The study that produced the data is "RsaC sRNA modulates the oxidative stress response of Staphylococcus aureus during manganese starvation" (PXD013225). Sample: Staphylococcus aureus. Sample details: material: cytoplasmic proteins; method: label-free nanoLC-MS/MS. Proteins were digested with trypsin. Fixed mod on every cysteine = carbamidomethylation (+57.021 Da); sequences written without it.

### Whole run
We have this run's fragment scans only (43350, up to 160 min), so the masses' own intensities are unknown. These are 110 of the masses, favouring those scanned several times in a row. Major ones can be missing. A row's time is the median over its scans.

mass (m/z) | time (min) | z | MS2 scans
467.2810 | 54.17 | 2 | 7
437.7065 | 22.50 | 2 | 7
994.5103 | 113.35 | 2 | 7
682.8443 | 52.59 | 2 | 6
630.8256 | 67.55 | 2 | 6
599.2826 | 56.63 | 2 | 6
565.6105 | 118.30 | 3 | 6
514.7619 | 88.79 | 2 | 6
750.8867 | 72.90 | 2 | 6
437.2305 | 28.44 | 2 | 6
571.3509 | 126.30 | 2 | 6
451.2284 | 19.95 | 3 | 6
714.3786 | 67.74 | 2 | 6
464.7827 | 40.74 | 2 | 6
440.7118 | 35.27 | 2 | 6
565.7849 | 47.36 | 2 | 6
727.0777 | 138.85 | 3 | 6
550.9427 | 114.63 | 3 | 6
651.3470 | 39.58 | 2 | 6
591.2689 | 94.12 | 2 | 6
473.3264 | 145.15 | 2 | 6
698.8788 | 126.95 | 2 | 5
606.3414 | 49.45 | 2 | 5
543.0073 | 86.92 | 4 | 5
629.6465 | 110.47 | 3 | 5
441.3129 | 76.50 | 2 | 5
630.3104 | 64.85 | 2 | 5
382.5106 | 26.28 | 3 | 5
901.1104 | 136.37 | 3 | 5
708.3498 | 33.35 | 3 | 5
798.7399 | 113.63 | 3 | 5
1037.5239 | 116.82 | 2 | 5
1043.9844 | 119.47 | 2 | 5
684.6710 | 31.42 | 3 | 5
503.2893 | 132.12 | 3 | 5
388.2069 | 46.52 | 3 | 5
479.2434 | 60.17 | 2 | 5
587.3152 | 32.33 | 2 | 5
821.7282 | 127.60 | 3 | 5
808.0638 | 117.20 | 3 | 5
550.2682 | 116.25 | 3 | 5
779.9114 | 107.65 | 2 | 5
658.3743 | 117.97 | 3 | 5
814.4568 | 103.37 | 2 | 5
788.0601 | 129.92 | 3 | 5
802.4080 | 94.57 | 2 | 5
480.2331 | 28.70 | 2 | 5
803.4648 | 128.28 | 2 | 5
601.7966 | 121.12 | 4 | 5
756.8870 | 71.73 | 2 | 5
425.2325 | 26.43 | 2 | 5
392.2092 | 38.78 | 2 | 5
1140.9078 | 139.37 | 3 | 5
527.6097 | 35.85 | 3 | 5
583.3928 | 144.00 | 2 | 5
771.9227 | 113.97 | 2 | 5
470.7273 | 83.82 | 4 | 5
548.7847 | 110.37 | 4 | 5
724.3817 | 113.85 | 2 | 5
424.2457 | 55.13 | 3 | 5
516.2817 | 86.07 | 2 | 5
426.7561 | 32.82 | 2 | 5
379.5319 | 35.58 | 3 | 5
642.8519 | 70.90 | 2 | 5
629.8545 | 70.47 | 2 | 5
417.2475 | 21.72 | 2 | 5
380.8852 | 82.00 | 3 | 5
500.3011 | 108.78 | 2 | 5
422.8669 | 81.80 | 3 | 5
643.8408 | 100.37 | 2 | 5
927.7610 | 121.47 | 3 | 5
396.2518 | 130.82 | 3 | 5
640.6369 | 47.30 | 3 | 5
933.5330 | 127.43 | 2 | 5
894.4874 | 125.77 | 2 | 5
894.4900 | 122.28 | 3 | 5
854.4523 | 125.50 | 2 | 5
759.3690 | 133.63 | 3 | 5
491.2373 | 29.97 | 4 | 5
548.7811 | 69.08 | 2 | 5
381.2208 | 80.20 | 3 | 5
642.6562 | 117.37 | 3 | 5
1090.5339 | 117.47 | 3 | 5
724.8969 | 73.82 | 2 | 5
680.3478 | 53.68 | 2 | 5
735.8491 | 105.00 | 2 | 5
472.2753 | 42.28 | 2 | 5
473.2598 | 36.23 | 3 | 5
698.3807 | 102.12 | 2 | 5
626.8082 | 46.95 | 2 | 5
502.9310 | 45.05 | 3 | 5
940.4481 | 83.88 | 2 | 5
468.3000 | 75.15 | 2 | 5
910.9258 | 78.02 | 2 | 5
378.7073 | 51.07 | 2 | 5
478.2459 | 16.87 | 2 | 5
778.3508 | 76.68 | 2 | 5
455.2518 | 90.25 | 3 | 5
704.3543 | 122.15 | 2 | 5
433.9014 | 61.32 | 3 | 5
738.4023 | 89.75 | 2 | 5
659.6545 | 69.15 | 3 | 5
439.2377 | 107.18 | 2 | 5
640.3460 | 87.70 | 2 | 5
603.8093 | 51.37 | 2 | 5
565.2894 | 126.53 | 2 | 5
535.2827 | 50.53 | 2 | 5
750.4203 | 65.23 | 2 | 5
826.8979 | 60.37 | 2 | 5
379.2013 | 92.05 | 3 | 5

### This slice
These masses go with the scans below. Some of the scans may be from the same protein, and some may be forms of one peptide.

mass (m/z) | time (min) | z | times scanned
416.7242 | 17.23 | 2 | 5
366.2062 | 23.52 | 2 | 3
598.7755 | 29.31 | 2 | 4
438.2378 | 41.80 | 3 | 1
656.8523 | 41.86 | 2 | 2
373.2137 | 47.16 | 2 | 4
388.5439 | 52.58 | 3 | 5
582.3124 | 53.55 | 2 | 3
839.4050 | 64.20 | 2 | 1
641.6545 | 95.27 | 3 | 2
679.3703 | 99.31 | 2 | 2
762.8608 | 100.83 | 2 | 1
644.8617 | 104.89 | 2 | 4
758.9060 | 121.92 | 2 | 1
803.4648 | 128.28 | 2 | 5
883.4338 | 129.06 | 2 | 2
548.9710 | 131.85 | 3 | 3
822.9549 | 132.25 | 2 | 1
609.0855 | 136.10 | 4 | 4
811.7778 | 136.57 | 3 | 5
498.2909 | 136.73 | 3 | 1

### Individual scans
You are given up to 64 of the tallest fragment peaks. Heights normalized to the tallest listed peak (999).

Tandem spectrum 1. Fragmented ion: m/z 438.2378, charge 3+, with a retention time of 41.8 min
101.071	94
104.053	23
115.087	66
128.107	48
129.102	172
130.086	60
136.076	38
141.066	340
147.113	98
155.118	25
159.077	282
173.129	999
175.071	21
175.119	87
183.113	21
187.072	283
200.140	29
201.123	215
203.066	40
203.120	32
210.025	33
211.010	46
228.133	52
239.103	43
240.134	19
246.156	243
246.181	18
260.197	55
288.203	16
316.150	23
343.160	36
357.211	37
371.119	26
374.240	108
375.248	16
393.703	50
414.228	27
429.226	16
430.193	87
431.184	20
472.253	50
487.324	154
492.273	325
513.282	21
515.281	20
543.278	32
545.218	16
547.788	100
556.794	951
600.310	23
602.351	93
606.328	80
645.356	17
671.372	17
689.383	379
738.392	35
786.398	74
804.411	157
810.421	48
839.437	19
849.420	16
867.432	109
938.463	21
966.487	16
Hits:
1) TVEGVARQPEAR, probability 99%
From: ATP synthase subunit c (atpE, Q99SF0)
Peaks accounted for: 175.119 is y1+, 246.156 is y2+, 472.253 is y4+, 600.310 is y5+, 414.228 is y7++, 492.273 is y9++, 556.794 is y10++, 606.328 is y11++, 201.123 is b2+, 810.421 is y7-NH3+, 547.788 is y10-H2O++, 183.113 is b2-H2O+, 173.129 is a2+, 228.133 is internal-GVA, 101.071 is imm Q
Probable co-eluting peptide: ADSDINIK (2+, m/z 438.23): 147.113 is y1+, 187.072 is b2+, 260.197 is y2+, 374.240 is y3+, 487.324 is y4+, 602.351 is y5+, 689.383 is y6+, 804.411 is y7+

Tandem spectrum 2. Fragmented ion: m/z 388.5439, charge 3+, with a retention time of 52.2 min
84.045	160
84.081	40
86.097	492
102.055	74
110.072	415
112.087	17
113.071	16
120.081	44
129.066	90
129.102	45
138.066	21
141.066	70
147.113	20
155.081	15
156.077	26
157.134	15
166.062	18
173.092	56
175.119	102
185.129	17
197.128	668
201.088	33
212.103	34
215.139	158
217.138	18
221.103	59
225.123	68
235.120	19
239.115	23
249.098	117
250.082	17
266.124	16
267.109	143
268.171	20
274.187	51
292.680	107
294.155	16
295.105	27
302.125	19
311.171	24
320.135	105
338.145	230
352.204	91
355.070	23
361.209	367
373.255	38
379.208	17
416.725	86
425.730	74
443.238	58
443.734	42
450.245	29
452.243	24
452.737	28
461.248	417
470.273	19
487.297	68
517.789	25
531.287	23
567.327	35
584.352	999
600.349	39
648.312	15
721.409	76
Hits:
1) ELAEHPNVVR, probability 99%
From: Fructose-bisphosphate aldolase class 1 (fda, P67472)
Peaks accounted for: 175.119 is y1+, 274.187 is y2+, 373.255 is y3+, 487.297 is y4+, 584.352 is y5+, 292.680 is y5++, 721.409 is y6+, 361.209 is y6++, 425.730 is y7++, 461.248 is y8++, 517.789 is y9++, 470.273 is y4-NH3+, 567.327 is y5-NH3+, 416.725 is y7-H2O++, 452.243 is y8-H2O++, 452.737 is y8-NH3++, 225.123 is b2-H2O+, 102.055 is a1+, 215.139 is a2+, 157.134 is internal-LA-CO, 173.092 is internal-AE-CO, 185.129 is internal-LA, 201.088 is internal-AE, 212.103 is internal-PN, 235.120 is internal-HP, 239.115 is internal-EH-CO, 249.098 is internal-EH-H2O, 267.109 is internal-EH, 311.171 is internal-PNV, 320.135 is internal-AEH-H2O, 338.145 is internal-AEH, 84.045 is imm E-H2O, 86.097 is imm L/I, 110.072 is imm H, 112.087 is imm R-NH3

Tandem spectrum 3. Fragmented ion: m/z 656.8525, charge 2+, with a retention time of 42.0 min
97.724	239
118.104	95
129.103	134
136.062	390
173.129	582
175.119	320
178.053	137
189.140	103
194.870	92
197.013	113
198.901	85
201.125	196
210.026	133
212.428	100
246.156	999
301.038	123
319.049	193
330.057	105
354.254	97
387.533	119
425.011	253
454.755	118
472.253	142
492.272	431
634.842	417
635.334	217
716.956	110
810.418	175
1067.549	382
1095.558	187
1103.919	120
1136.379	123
The same neutral mass as scan 1, in a different charge state and at about the same time. Shared peaks include that scan's b2+, y1+, y2+, y4+ and y9++.
Hits:
1) TVEGVARQPEAR, probability 90%
From: ATP synthase subunit c (atpE, Q99SF0)
Peaks accounted for: 175.119 is y1+, 246.156 is y2+, 472.253 is y4+, 492.272 is y9++, 201.125 is b2+, 1067.549 is b10+, 810.418 is y7-NH3+, 454.755 is y8-H2O++, 1095.558 is y10-NH3+, 173.129 is a2+

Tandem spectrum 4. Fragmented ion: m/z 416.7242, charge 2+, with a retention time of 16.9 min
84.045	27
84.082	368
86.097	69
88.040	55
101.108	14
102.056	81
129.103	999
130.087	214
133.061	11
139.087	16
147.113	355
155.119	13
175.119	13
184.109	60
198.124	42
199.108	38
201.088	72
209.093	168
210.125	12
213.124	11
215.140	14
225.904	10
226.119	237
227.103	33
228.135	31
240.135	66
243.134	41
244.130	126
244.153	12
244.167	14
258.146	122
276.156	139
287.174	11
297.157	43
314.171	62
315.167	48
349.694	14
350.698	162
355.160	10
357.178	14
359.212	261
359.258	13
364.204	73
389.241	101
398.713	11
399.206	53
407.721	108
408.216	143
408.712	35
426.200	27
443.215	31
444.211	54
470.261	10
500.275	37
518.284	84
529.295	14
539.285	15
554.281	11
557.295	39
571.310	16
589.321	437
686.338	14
Hits:
1) DKAEIEK, probability 99%
From: Fructose-bisphosphate aldolase class 1 (fda, P67472)
Peaks accounted for: 147.113 is y1+, 276.156 is y2+, 389.241 is y3+, 518.284 is y4+, 589.321 is y5+, 359.212 is y6++, 244.130 is b2+, 315.167 is b3+, 444.211 is b4+, 557.295 is b5+, 686.338 is b6+, 129.103 is y1-H2O+, 130.087 is y1-NH3+, 258.146 is y2-H2O+, 500.275 is y4-H2O+, 571.310 is y5-H2O+, 350.698 is y6-NH3++, 226.119 is b2-H2O+, 227.103 is b2-NH3+, 297.157 is b3-H2O+, 426.200 is b4-H2O+, 539.285 is b5-H2O+, 88.040 is a1+, 287.174 is a3+, 407.721 is p-H2O++, 408.216 is p-NH3++, 201.088 is internal-AE, 215.140 is internal-EI-CO, 243.134 is internal-EI, 314.171 is internal-AEI, 443.215 is internal-AEIE, 84.045 is imm E-H2O, 84.082 is imm K-NH3, 86.097 is imm L/I, 101.108 is imm K, 102.056 is imm E

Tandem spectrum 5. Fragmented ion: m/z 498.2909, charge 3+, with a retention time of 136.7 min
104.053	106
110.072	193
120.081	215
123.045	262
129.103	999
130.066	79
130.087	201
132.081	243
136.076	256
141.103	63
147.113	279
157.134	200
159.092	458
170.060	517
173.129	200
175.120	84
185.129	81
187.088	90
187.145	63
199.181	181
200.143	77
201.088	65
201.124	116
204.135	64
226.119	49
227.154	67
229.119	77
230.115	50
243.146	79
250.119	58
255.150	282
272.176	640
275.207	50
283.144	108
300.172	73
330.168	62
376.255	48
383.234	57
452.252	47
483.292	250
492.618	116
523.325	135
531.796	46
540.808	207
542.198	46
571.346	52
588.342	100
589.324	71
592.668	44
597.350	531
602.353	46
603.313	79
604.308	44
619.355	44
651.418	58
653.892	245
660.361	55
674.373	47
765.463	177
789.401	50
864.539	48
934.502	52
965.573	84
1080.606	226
Hits:
1) WIIDTVNKFTKK, probability 99%
From: Delta-hemolysin (hld, P0C1V1)
Peaks accounted for: 147.113 is y1+, 275.207 is y2+, 376.255 is y3+, 523.325 is y4+, 651.418 is y5+, 765.463 is y6+, 383.234 is y6++, 864.539 is y7+, 965.573 is y8+, 483.292 is y8++, 1080.606 is y9+, 540.808 is y9++, 597.350 is y10++, 653.892 is y11++, 300.172 is b2+, 129.103 is y1-H2O+, 130.087 is y1-NH3+, 531.796 is y9-H2O++, 588.342 is y10-H2O++, 272.176 is a2+, 492.618 is p-NH3+++, 173.129 is internal-TV-CO, 201.124 is internal-TV, 229.119 is internal-ID, 243.146 is internal-NK, 330.168 is internal-IDT, 120.081 is imm F, 159.092 is imm W

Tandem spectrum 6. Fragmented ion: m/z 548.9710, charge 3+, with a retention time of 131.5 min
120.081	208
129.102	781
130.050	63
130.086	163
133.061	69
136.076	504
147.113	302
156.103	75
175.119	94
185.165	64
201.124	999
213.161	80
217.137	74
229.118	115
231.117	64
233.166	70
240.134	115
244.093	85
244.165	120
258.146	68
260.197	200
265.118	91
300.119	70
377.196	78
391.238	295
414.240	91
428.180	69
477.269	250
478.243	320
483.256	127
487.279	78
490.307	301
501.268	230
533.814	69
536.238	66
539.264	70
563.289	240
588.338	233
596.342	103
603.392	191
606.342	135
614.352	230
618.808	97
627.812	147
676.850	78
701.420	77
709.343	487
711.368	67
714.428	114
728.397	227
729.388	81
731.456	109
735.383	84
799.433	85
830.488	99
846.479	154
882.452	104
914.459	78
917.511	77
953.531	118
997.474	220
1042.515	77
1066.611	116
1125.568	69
Hits:
1) KGLDSLNADQLVMLK, probability 99%
From: Fructose-bisphosphate aldolase class 1 (fda, P67472)
Peaks accounted for: 147.113 is y1+, 260.197 is y2+, 391.238 is y3+, 490.307 is y4+, 603.392 is y5+, 731.456 is y6+, 846.479 is y7+, 917.511 is y8+, 414.240 is b4+, 501.268 is b5+, 614.352 is b6+, 728.397 is b7+, 799.433 is b8+, 914.459 is b9+, 1042.515 is b10+, 129.102 is y1-H2O+, 130.086 is y1-NH3+, 714.428 is y6-NH3+, 483.256 is b5-H2O+, 596.342 is b6-H2O+, 711.368 is b7-NH3+
Probable co-eluting peptide: DIYEKDFEKTMAR (3+, m/z 549.27): 175.119 is y1+, 229.118 is b2+, 377.196 is y3+, 478.243 is y4+, 606.342 is y5+, 735.383 is y6+, 882.452 is y7+, 997.474 is y8+, 1125.568 is y9+

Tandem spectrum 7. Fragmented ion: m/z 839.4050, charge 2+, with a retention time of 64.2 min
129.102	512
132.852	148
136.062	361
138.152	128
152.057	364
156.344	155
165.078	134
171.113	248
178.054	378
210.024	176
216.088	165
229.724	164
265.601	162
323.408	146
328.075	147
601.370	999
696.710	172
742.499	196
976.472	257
Hits: unknown

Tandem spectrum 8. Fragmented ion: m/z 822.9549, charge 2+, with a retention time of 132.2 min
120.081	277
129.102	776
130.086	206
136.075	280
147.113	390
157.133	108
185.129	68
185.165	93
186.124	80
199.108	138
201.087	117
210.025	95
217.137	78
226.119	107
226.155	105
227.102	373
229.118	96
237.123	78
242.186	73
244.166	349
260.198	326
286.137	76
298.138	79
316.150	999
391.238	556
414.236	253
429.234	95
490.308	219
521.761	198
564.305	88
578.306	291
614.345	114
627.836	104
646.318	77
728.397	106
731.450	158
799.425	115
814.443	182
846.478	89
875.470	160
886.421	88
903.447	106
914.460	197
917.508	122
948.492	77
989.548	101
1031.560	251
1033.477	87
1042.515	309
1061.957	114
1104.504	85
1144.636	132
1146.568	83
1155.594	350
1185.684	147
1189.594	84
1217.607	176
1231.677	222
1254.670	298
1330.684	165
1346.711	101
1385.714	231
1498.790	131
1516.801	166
The same neutral mass as scan 6, at another charge. The peaks in common include that scan's b10+, y1+, y2+, y3+, y4+, y6+, y7+ and y8+.
Hits:
1) KGLDSLNADQLVMLK, probability 99%
From: Fructose-bisphosphate aldolase class 1 (fda, P67472)
Peaks accounted for: 147.113 is y1+, 260.198 is y2+, 391.238 is y3+, 490.308 is y4+, 731.450 is y6+, 846.478 is y7+, 917.508 is y8+, 1031.560 is y9+, 1144.636 is y10+, 1231.677 is y11+, 1346.711 is y12+, 1516.801 is y14+, 186.124 is b2+, 414.236 is b4+, 614.345 is b6+, 728.397 is b7+, 799.425 is b8+, 914.460 is b9+, 1042.515 is b10+, 521.761 is b10++, 1155.594 is b11+, 578.306 is b11++, 1254.670 is b12+, 627.836 is b12++, 1385.714 is b13+, 1498.790 is b14+, 129.102 is y1-H2O+, 130.086 is y1-NH3+, 242.186 is y2-H2O+, 564.305 is y10-NH3++, 814.443 is p-NH3++, 229.118 is internal-LD, 298.138 is internal-LDS-H2O, 316.150 is internal-LDS, 429.234 is internal-LDSL

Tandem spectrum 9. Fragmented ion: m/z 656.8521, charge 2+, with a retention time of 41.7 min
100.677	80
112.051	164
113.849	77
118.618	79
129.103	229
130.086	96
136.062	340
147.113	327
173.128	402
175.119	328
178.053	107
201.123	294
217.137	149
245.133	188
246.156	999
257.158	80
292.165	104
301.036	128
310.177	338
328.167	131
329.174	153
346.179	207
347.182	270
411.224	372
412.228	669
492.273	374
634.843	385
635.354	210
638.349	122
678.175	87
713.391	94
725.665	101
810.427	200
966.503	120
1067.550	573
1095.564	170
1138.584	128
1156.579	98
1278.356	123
Same precursor as scan 3 and at about the same time. Shared peaks include scan 3's b2+, b10+, y1+, y2+ and y9++.
Hits:
1) TVEGVARQPEAR, probability 90%
From: ATP synthase subunit c (atpE, Q99SF0)
Peaks accounted for: 175.119 is y1+, 246.156 is y2+, 492.273 is y9++, 201.123 is b2+, 713.391 is b7+, 1067.550 is b10+, 1138.584 is b11+, 810.427 is y7-NH3+, 1095.564 is y10-NH3+, 412.228 is b8-H2O++, 173.128 is a2+

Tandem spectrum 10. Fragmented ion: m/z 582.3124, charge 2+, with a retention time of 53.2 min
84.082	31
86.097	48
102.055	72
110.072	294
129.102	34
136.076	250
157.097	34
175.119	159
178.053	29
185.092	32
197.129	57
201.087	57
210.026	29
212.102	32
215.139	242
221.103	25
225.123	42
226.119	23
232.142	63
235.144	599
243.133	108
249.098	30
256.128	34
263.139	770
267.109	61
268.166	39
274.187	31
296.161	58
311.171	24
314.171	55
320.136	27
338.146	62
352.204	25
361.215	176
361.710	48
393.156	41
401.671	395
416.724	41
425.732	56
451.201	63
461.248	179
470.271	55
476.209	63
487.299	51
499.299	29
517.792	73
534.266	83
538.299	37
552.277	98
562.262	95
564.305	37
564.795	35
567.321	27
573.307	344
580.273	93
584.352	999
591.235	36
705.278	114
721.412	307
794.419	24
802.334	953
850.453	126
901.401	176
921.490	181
Same neutral mass as scan 2, at another charge. Shared peaks include scan 2's y1+, y2+, y4+, y5+, y6+, y7++, y8++ and y9++.
Hits:
1) ELAEHPNVVR, probability 99%
From: Fructose-bisphosphate aldolase class 1 (fda, P67472)
Peaks accounted for: 175.119 is y1+, 274.187 is y2+, 487.299 is y4+, 584.352 is y5+, 721.412 is y6+, 850.453 is y7+, 425.732 is y7++, 921.490 is y8+, 461.248 is y8++, 517.792 is y9++, 243.133 is b2+, 314.171 is b3+, 580.273 is b5+, 470.271 is y4-NH3+, 567.321 is y5-NH3+, 416.724 is y7-H2O++, 225.123 is b2-H2O+, 296.161 is b3-H2O+, 562.262 is b5-H2O+, 102.055 is a1+, 215.139 is a2+, 552.277 is a5+, 573.307 is p-H2O++, 201.087 is internal-AE, 212.102 is internal-PN, 249.098 is internal-EH-H2O, 267.109 is internal-EH, 311.171 is internal-PNV, 320.136 is internal-AEH-H2O, 338.146 is internal-AEH, 86.097 is imm L/I, 110.072 is imm H
Probable co-eluting peptide: VYVPNDDEGR (2+, m/z 582.27): 232.142 is y2+, 263.139 is b2+, 476.209 is y4+, 591.235 is y5+, 705.278 is y6+, 802.334 is y7+, 901.401 is y8+

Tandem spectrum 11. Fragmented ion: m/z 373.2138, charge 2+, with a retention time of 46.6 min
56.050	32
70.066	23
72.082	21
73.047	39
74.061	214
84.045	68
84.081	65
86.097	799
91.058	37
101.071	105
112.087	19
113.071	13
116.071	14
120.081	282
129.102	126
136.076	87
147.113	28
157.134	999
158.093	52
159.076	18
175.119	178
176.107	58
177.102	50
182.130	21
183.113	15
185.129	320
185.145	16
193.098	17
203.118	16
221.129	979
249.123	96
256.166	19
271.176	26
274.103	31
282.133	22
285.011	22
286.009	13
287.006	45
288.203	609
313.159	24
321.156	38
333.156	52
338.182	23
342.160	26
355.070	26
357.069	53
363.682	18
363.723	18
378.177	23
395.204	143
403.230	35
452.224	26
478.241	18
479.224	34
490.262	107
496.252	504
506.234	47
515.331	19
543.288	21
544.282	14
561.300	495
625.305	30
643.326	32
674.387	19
Hits:
1) ALASDLR, probability 99%
From: Fructose-bisphosphate aldolase class 1 (fda, P67472)
Peaks accounted for: 175.119 is y1+, 288.203 is y2+, 403.230 is y3+, 490.262 is y4+, 561.300 is y5+, 674.387 is y6+, 185.129 is b2+, 256.166 is b3+, 158.093 is y1-NH3+, 271.176 is y2-NH3+, 543.288 is y5-H2O+, 157.134 is a2+, 159.076 is internal-AS, 274.103 is internal-ASD, 86.097 is imm L/I, 112.087 is imm R-NH3

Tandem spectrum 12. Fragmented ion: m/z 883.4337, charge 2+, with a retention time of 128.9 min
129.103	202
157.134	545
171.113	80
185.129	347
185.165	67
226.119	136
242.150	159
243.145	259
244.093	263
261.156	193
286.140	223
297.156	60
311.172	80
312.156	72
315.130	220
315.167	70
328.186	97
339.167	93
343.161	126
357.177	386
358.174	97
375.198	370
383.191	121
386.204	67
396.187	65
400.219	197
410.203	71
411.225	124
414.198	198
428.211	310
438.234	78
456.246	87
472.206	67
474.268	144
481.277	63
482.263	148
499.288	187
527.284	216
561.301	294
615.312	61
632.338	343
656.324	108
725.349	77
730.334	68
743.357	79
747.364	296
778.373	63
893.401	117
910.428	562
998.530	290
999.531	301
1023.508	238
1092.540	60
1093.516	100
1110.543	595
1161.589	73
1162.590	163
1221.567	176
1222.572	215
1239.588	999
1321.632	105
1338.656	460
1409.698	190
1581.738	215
Hits:
1) ALGDAVESIYDASVNKN, probability 99%
From: Fructose-bisphosphate aldolase class 1 (fda, P67472)
Peaks accounted for: 261.156 is y2+, 375.198 is y3+, 474.268 is y4+, 561.301 is y5+, 632.338 is y6+, 747.364 is y7+, 910.428 is y8+, 1023.508 is y9+, 1110.543 is y10+, 1239.588 is y11+, 1338.656 is y12+, 1409.698 is y13+, 1581.738 is y15+, 185.129 is b2+, 242.150 is b3+, 357.177 is b4+, 428.211 is b5+, 527.284 is b6+, 656.324 is b7+, 743.357 is b8+, 243.145 is y2-H2O+, 358.174 is y3-NH3+, 615.312 is y6-NH3+, 730.334 is y7-NH3+, 893.401 is y8-NH3+, 1092.540 is y10-H2O+, 1093.516 is y10-NH3+, 1221.567 is y11-H2O+, 1321.632 is y12-NH3+, 339.167 is b4-H2O+, 410.203 is b5-H2O+, 725.349 is b8-H2O+, 157.134 is a2+, 400.219 is a5+, 499.288 is a6+, 171.113 is internal-LG, 244.093 is internal-GDA, 286.140 is internal-LGD, 343.161 is internal-GDAV, 1222.572 is y11-H2O+ iso1

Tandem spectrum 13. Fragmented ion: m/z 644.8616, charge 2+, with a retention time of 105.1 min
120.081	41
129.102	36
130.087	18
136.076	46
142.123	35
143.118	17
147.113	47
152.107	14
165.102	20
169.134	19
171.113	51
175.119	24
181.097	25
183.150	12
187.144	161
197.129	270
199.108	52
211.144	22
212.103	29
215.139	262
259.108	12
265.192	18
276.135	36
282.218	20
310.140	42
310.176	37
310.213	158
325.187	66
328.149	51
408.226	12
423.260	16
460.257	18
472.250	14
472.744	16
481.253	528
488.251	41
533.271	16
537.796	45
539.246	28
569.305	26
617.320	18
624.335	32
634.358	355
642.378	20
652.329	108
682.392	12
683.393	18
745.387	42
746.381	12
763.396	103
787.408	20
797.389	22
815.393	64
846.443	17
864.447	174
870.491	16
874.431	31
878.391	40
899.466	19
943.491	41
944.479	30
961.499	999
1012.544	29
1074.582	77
Hits:
1) LTIPTEPNLYK, probability 99%
From: Fructose-bisphosphate aldolase class 1 (fda, P67472)
Peaks accounted for: 147.113 is y1+, 310.176 is y2+, 423.260 is y3+, 634.358 is y5+, 763.396 is y6+, 864.447 is y7+, 961.499 is y8+, 481.253 is y8++, 1074.582 is y9+, 537.796 is y9++, 215.139 is b2+, 129.102 is y1-H2O+, 130.087 is y1-NH3+, 745.387 is y6-H2O+, 846.443 is y7-H2O+, 943.491 is y8-H2O+, 944.479 is y8-NH3+, 472.250 is y8-H2O++, 472.744 is y8-NH3++, 197.129 is b2-H2O+, 310.213 is b3-H2O+, 187.144 is a2+, 171.113 is internal-PT-CO, 181.097 is internal-PT-H2O, 183.150 is internal-IP-CO, 199.108 is internal-PT, 211.144 is internal-IP, 212.103 is internal-PN, 310.140 is internal-PTE-H2O, 325.187 is internal-PNL, 328.149 is internal-PTE, 488.251 is internal-PNLY, 539.246 is internal-PTEPN, 652.329 is internal-PTEPNL, 136.076 is imm Y

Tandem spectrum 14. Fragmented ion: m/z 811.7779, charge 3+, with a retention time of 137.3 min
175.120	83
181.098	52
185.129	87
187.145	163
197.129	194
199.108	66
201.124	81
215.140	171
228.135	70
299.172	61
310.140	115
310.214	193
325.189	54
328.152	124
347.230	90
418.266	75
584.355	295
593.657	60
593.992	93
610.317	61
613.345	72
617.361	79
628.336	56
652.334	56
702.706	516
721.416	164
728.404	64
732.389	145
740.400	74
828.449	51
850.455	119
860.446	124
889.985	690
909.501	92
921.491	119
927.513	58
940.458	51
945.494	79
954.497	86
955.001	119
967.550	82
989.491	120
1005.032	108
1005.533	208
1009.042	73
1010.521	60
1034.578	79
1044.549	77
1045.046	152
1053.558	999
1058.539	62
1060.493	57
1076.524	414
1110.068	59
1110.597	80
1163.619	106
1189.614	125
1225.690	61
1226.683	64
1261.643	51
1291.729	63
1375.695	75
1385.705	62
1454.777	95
Compared with scan 13, the neutral mass is about 1144.60 Da heavier. The peaks in common include scan 13's b2+. Moved by the same mass, divided by the ion's charge: scan 13's y1+ to 1291.729 (y11+ here), y2+ to 1454.777 (y12+ here), y8++ to 1053.558 (y18++ here).
Hits:
1) LTIPTEPNLYKELAEHPNVVR, probability 99%
From: Fructose-bisphosphate aldolase class 1 (fda, P67472)
Peaks accounted for: 175.120 is y1+, 584.355 is y5+, 721.416 is y6+, 850.455 is y7+, 921.491 is y8+, 1034.578 is y9+, 1163.619 is y10+, 1291.729 is y11+, 1454.777 is y12+, 889.985 is y15++, 954.497 is y16++, 1005.032 is y17++, 1053.558 is y18++, 702.706 is y18+++, 740.400 is y19+++, 215.140 is b2+, 945.494 is y16-H2O++, 1044.549 is y18-H2O++, 1045.046 is y18-NH3++, 197.129 is b2-H2O+, 310.214 is b3-H2O+, 187.145 is a2+, 181.098 is internal-PT-H2O, 185.129 is internal-LA, 199.108 is internal-PT, 228.135 is internal-NL, 310.140 is internal-PTE-H2O, 325.189 is internal-PNL, 328.152 is internal-PTE, 652.334 is internal-PTEPNL, 955.001 is y16++ iso1, 1005.533 is y17++ iso1

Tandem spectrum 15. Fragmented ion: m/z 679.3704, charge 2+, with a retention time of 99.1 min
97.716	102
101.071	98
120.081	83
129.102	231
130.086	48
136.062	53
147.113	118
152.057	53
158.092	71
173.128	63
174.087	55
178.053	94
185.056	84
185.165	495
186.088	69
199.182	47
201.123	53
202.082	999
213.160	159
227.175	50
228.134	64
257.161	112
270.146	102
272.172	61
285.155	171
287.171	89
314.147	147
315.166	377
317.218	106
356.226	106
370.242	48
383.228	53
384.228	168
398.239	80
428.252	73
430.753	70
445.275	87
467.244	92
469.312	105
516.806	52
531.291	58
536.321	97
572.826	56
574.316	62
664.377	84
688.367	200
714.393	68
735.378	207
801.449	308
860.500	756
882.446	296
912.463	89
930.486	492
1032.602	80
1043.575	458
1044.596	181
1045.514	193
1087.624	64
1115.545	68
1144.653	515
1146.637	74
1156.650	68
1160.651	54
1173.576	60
Hits:
1) SNILELNEQGIK, probability 99%
From: Fructose-bisphosphate aldolase class 1 (fda, P67472)
Peaks accounted for: 147.113 is y1+, 317.218 is y3+, 445.275 is y4+, 574.316 is y5+, 688.367 is y6+, 801.449 is y7+, 930.486 is y8+, 1043.575 is y9+, 1156.650 is y10+, 202.082 is b2+, 315.166 is b3+, 428.252 is b4+, 129.102 is y1-H2O+, 130.086 is y1-NH3+, 912.463 is y8-H2O+, 185.056 is b2-NH3+, 174.087 is a2+, 287.171 is a3+, 101.071 is imm Q
Probable co-eluting peptide: NAQYFGFTGTPR (2+, m/z 679.83): 186.088 is b2+, 272.172 is y2+, 314.147 is b3+, 531.291 is y5+, 735.378 is y7+, 882.446 is y8+, 1045.514 is y9+, 1173.576 is y10+

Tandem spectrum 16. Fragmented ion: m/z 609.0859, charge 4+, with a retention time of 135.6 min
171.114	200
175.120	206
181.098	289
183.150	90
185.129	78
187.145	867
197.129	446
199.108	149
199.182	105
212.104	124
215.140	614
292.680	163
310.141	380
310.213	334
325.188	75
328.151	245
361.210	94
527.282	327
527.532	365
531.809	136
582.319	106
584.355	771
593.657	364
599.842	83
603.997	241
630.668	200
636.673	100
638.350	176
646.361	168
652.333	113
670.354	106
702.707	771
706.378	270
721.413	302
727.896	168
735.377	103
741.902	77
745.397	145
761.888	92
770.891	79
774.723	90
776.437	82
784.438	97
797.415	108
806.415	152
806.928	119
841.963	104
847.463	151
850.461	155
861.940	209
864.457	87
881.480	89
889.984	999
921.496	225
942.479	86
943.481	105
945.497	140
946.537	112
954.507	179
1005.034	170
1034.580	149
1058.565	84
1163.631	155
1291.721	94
Same neutral mass as scan 14, in a different charge state, but 2 min earlier. Shared peaks include scan 14's y8+, y9+, y10+, y11+, y15++, y16++, y17++ and y18+++.
Hits:
1) LTIPTEPNLYKELAEHPNVVR, probability 99%
From: Fructose-bisphosphate aldolase class 1 (fda, P67472)
Peaks accounted for: 175.120 is y1+, 584.355 is y5+, 292.680 is y5++, 721.413 is y6+, 361.210 is y6++, 850.461 is y7+, 921.496 is y8+, 1034.580 is y9+, 1163.631 is y10+, 582.319 is y10++, 1291.721 is y11+, 646.361 is y11++, 727.896 is y12++, 784.438 is y13++, 889.984 is y15++, 593.657 is y15+++, 954.507 is y16++, 636.673 is y16+++, 1005.034 is y17++, 670.354 is y17+++, 702.707 is y18+++, 527.282 is y18++++, 215.140 is b2+, 881.480 is y15-NH3++, 945.497 is y16-H2O++, 197.129 is b2-H2O+, 310.213 is b3-H2O+, 187.145 is a2+, 171.114 is internal-PT-CO, 181.098 is internal-PT-H2O, 185.129 is internal-LA, 199.108 is internal-PT, 212.104 is internal-PN, 310.141 is internal-PTE-H2O, 325.188 is internal-PNL, 328.151 is internal-PTE, 652.333 is internal-PTEPNL, 527.532 is y18++++ iso1

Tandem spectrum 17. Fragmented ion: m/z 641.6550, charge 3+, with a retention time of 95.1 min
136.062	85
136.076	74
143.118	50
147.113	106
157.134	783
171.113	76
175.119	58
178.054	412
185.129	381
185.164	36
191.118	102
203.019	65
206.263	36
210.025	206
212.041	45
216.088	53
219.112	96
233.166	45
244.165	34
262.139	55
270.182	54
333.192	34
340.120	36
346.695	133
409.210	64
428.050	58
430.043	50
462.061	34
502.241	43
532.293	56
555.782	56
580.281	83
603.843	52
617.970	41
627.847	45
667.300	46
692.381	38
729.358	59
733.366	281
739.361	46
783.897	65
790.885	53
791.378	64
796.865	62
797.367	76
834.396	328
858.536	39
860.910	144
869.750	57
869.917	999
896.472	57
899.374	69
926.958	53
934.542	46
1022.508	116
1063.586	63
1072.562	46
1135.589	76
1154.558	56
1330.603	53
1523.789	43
Hits:
1) ALASDLRADQSKEEFDK, probability 99%
From: Fructose-bisphosphate aldolase class 1 (fda, P67472)
Peaks accounted for: 147.113 is y1+, 262.139 is y2+, 409.210 is y3+, 667.300 is y5+, 733.366 is y12++, 790.885 is y13++, 834.396 is y14++, 869.917 is y15++, 580.281 is y15+++, 185.129 is b2+, 860.910 is y15-H2O++, 555.782 is b11-H2O++, 157.134 is a2+

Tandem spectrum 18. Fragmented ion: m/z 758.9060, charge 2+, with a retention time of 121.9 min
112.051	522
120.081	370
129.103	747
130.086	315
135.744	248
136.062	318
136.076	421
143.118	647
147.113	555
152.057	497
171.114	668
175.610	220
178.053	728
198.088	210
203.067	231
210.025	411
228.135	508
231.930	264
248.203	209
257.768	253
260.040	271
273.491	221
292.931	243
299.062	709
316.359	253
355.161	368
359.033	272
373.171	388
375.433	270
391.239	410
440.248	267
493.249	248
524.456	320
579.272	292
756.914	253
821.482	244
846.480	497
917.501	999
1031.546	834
Compared with scan 6, this peptide measures about 128.09 Da lighter. Shared peaks include scan 6's y1+, y3+, y7+ and y8+. Moved by the same mass: scan 6's b5+ to 373.171 (b4+ here).
Hits:
1) GLDSLNADQLVMLK, probability 99%
From: Fructose-bisphosphate aldolase class 1 (fda, P67472)
Peaks accounted for: 147.113 is y1+, 391.239 is y3+, 846.480 is y7+, 917.501 is y8+, 1031.546 is y9+, 171.114 is b2+, 373.171 is b4+, 129.103 is y1-H2O+, 130.086 is y1-NH3+, 355.161 is b4-H2O+, 143.118 is a2+

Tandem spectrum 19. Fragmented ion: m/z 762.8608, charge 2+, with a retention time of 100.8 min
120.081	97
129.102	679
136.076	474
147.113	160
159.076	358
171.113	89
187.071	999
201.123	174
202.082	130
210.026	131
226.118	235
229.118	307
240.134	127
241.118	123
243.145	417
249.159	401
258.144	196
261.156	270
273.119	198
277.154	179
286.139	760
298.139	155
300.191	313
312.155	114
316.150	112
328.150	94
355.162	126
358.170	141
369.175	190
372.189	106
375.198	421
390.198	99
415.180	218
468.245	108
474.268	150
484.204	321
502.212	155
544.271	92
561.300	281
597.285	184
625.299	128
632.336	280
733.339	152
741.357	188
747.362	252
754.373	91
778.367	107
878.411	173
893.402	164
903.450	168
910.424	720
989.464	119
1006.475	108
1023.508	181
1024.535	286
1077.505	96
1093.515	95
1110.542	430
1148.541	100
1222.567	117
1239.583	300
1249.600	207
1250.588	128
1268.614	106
Against scan 12, the neutral mass is about 241.15 Da lighter. Recurring here: scan 12's y4+, y5+, y6+, y7+, y8+, y9+, y10+ and y11+. Moved by the same mass: that scan's b5+ to 187.071 (b2+ here), b6+ to 286.139 (b3+ here), b7+ to 415.180 (b4+ here), b8+ to 502.212 (b5+ here).
Hits:
1) DAVESIYDASVNKN, probability 99%
From: Fructose-bisphosphate aldolase class 1 (fda, P67472)
Peaks accounted for: 261.156 is y2+, 375.198 is y3+, 474.268 is y4+, 561.300 is y5+, 632.336 is y6+, 747.362 is y7+, 910.424 is y8+, 1023.508 is y9+, 1110.542 is y10+, 1239.583 is y11+, 187.071 is b2+, 286.139 is b3+, 415.180 is b4+, 502.212 is b5+, 778.367 is b7+, 243.145 is y2-H2O+, 358.170 is y3-NH3+, 544.271 is y5-NH3+, 1006.475 is y9-NH3+, 1093.515 is y10-NH3+, 1222.567 is y11-NH3+, 484.204 is b5-H2O+, 597.285 is b6-H2O+, 159.076 is a2+, 258.144 is a3+, 171.113 is internal-AV, 201.123 is internal-SI, 229.118 is internal-VE, 249.159 is internal-IY-CO, 277.154 is internal-IY, 298.139 is internal-VES-H2O, 316.150 is internal-VES, 372.189 is internal-ASVN, 136.076 is imm Y

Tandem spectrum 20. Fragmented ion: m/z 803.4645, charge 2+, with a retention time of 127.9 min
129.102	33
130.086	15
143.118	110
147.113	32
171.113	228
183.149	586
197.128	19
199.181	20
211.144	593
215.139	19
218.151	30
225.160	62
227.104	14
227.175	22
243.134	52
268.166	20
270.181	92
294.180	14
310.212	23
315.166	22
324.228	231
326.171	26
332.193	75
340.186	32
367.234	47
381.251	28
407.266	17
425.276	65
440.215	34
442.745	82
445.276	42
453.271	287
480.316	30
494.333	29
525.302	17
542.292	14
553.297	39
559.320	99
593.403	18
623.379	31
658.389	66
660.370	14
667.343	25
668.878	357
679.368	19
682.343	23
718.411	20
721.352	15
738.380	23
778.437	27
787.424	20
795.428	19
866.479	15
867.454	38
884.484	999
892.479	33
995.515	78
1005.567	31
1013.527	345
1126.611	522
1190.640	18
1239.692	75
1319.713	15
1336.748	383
Hits:
1) GLVPIIEPEVNINAK, probability 99%
From: Fructose-bisphosphate aldolase class 1 (fda, P67472)
Peaks accounted for: 147.113 is y1+, 218.151 is y2+, 332.193 is y3+, 445.276 is y4+, 559.320 is y5+, 658.389 is y6+, 787.424 is y7+, 884.484 is y8+, 442.745 is y8++, 1013.527 is y9+, 1126.611 is y10+, 1239.692 is y11+, 1336.748 is y12+, 668.878 is y12++, 718.411 is y13++, 171.113 is b2+, 270.181 is b3+, 367.234 is b4+, 480.316 is b5+, 593.403 is b6+, 129.102 is y1-H2O+, 130.086 is y1-NH3+, 315.166 is y3-NH3+, 542.292 is y5-NH3+, 866.479 is y8-H2O+, 867.454 is y8-NH3+, 995.515 is y9-H2O+, 1319.713 is y12-NH3+, 660.370 is y12-NH3++, 143.118 is a2+, 183.149 is internal-PI-CO, 197.128 is internal-VP, 199.181 is internal-II-CO, 211.144 is internal-PI, 215.139 is internal-IE-CO, 227.104 is internal-EP, 227.175 is internal-II, 243.134 is internal-IE, 310.212 is internal-LVP, 324.228 is internal-PII, 326.171 is internal-PEV, 340.186 is internal-IEP, 440.215 is internal-PEVN, 453.271 is internal-PIIE, 553.297 is internal-PEVNI, 667.343 is internal-PEVNIN, 679.368 is internal-PIIEPE

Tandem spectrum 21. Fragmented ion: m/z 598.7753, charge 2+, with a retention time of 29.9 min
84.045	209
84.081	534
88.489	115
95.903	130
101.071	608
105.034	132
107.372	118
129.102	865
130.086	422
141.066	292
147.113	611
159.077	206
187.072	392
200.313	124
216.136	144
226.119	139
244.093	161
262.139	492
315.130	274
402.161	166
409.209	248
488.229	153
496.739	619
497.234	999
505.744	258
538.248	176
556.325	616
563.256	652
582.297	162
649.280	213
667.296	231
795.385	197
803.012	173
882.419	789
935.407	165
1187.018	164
Compared with scan 17, this peptide measures about 726.41 Da lighter. The peaks in common include scan 17's y1+, y2+, y3+ and y5+.
Hits:
1) ADQSKEEFDK, probability 99%
From: Fructose-bisphosphate aldolase class 1 (fda, P67472)
Peaks accounted for: 147.113 is y1+, 262.139 is y2+, 409.209 is y3+, 538.248 is y4+, 667.296 is y5+, 795.385 is y6+, 882.419 is y7+, 505.744 is y8++, 563.256 is y9++, 187.072 is b2+, 315.130 is b3+, 402.161 is b4+, 935.407 is b8+, 129.102 is y1-H2O+, 130.086 is y1-NH3+, 649.280 is y5-H2O+, 496.739 is y8-H2O++, 497.234 is y8-NH3++, 159.077 is a2+, 216.136 is internal-SK, 244.093 is internal-DQ, 84.045 is imm E-H2O, 84.081 is imm K-NH3, 101.071 is imm Q

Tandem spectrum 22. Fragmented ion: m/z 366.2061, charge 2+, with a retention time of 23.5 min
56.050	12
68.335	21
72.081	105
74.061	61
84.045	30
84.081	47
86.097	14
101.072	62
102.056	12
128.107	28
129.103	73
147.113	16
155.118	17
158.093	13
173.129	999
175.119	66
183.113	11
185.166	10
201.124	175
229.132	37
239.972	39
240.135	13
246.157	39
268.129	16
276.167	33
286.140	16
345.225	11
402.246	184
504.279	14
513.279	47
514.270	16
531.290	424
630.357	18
Relative to scan 9, the neutral mass is about 581.29 Da lighter. Shared peaks include scan 9's b2+, y1+ and y2+.
Hits:
1) TVEGVAR, probability 99%
From: ATP synthase subunit c (atpE, Q99SF0)
Peaks accounted for: 175.119 is y1+, 246.157 is y2+, 345.225 is y3+, 402.246 is y4+, 531.290 is y5+, 630.357 is y6+, 201.124 is b2+, 158.093 is y1-NH3+, 229.132 is y2-NH3+, 513.279 is y5-H2O+, 183.113 is b2-H2O+, 74.061 is a1+, 173.129 is a2+, 268.129 is internal-VEG-H2O, 286.140 is internal-VEG, 72.081 is imm V, 84.045 is imm E-H2O, 102.056 is imm E

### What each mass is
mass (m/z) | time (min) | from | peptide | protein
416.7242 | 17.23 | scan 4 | DKAEIEK | fda
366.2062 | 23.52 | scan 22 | TVEGVAR | atpE
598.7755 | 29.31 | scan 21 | ADQSKEEFDK | fda
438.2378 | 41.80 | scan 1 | TVEGVARQPEAR | atpE
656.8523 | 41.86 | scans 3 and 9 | TVEGVARQPEAR | atpE
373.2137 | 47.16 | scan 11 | ALASDLR | fda
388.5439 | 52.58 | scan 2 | ELAEHPNVVR | fda
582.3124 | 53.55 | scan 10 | ELAEHPNVVR | fda
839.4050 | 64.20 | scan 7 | unknown | -
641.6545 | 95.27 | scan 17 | ALASDLRADQSKEEFDK | fda
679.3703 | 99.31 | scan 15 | SNILELNEQGIK | fda
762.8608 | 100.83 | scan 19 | DAVESIYDASVNKN | fda
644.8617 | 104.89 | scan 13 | LTIPTEPNLYK | fda
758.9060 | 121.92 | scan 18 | GLDSLNADQLVMLK | fda
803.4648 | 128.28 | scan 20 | GLVPIIEPEVNINAK | fda
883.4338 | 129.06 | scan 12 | ALGDAVESIYDASVNKN | fda
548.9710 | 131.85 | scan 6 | KGLDSLNADQLVMLK | fda
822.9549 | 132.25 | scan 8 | KGLDSLNADQLVMLK | fda
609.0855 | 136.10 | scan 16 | LTIPTEPNLYKELAEHPNVVR | fda
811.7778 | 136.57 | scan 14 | LTIPTEPNLYKELAEHPNVVR | fda
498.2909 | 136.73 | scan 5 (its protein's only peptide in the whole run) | WIIDTVNKFTKK | hld (rests on one peptide)

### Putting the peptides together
- Scans 1, 3, 9 and 22: 2 peptides of ATP synthase subunit c (atpE, Q99SF0). These scans cover residues 28-39 of its 70 residues.
- Scans 2, 4, 6, 8, 10, 11, 12, 13, 14, 15, 16, 17, 18, 19, 20 and 21: 13 peptides of Fructose-bisphosphate aldolase class 1 (fda, P67472). These scans cover residues 141-152, 169-190, 198-233 and 263-296 of its 296 residues.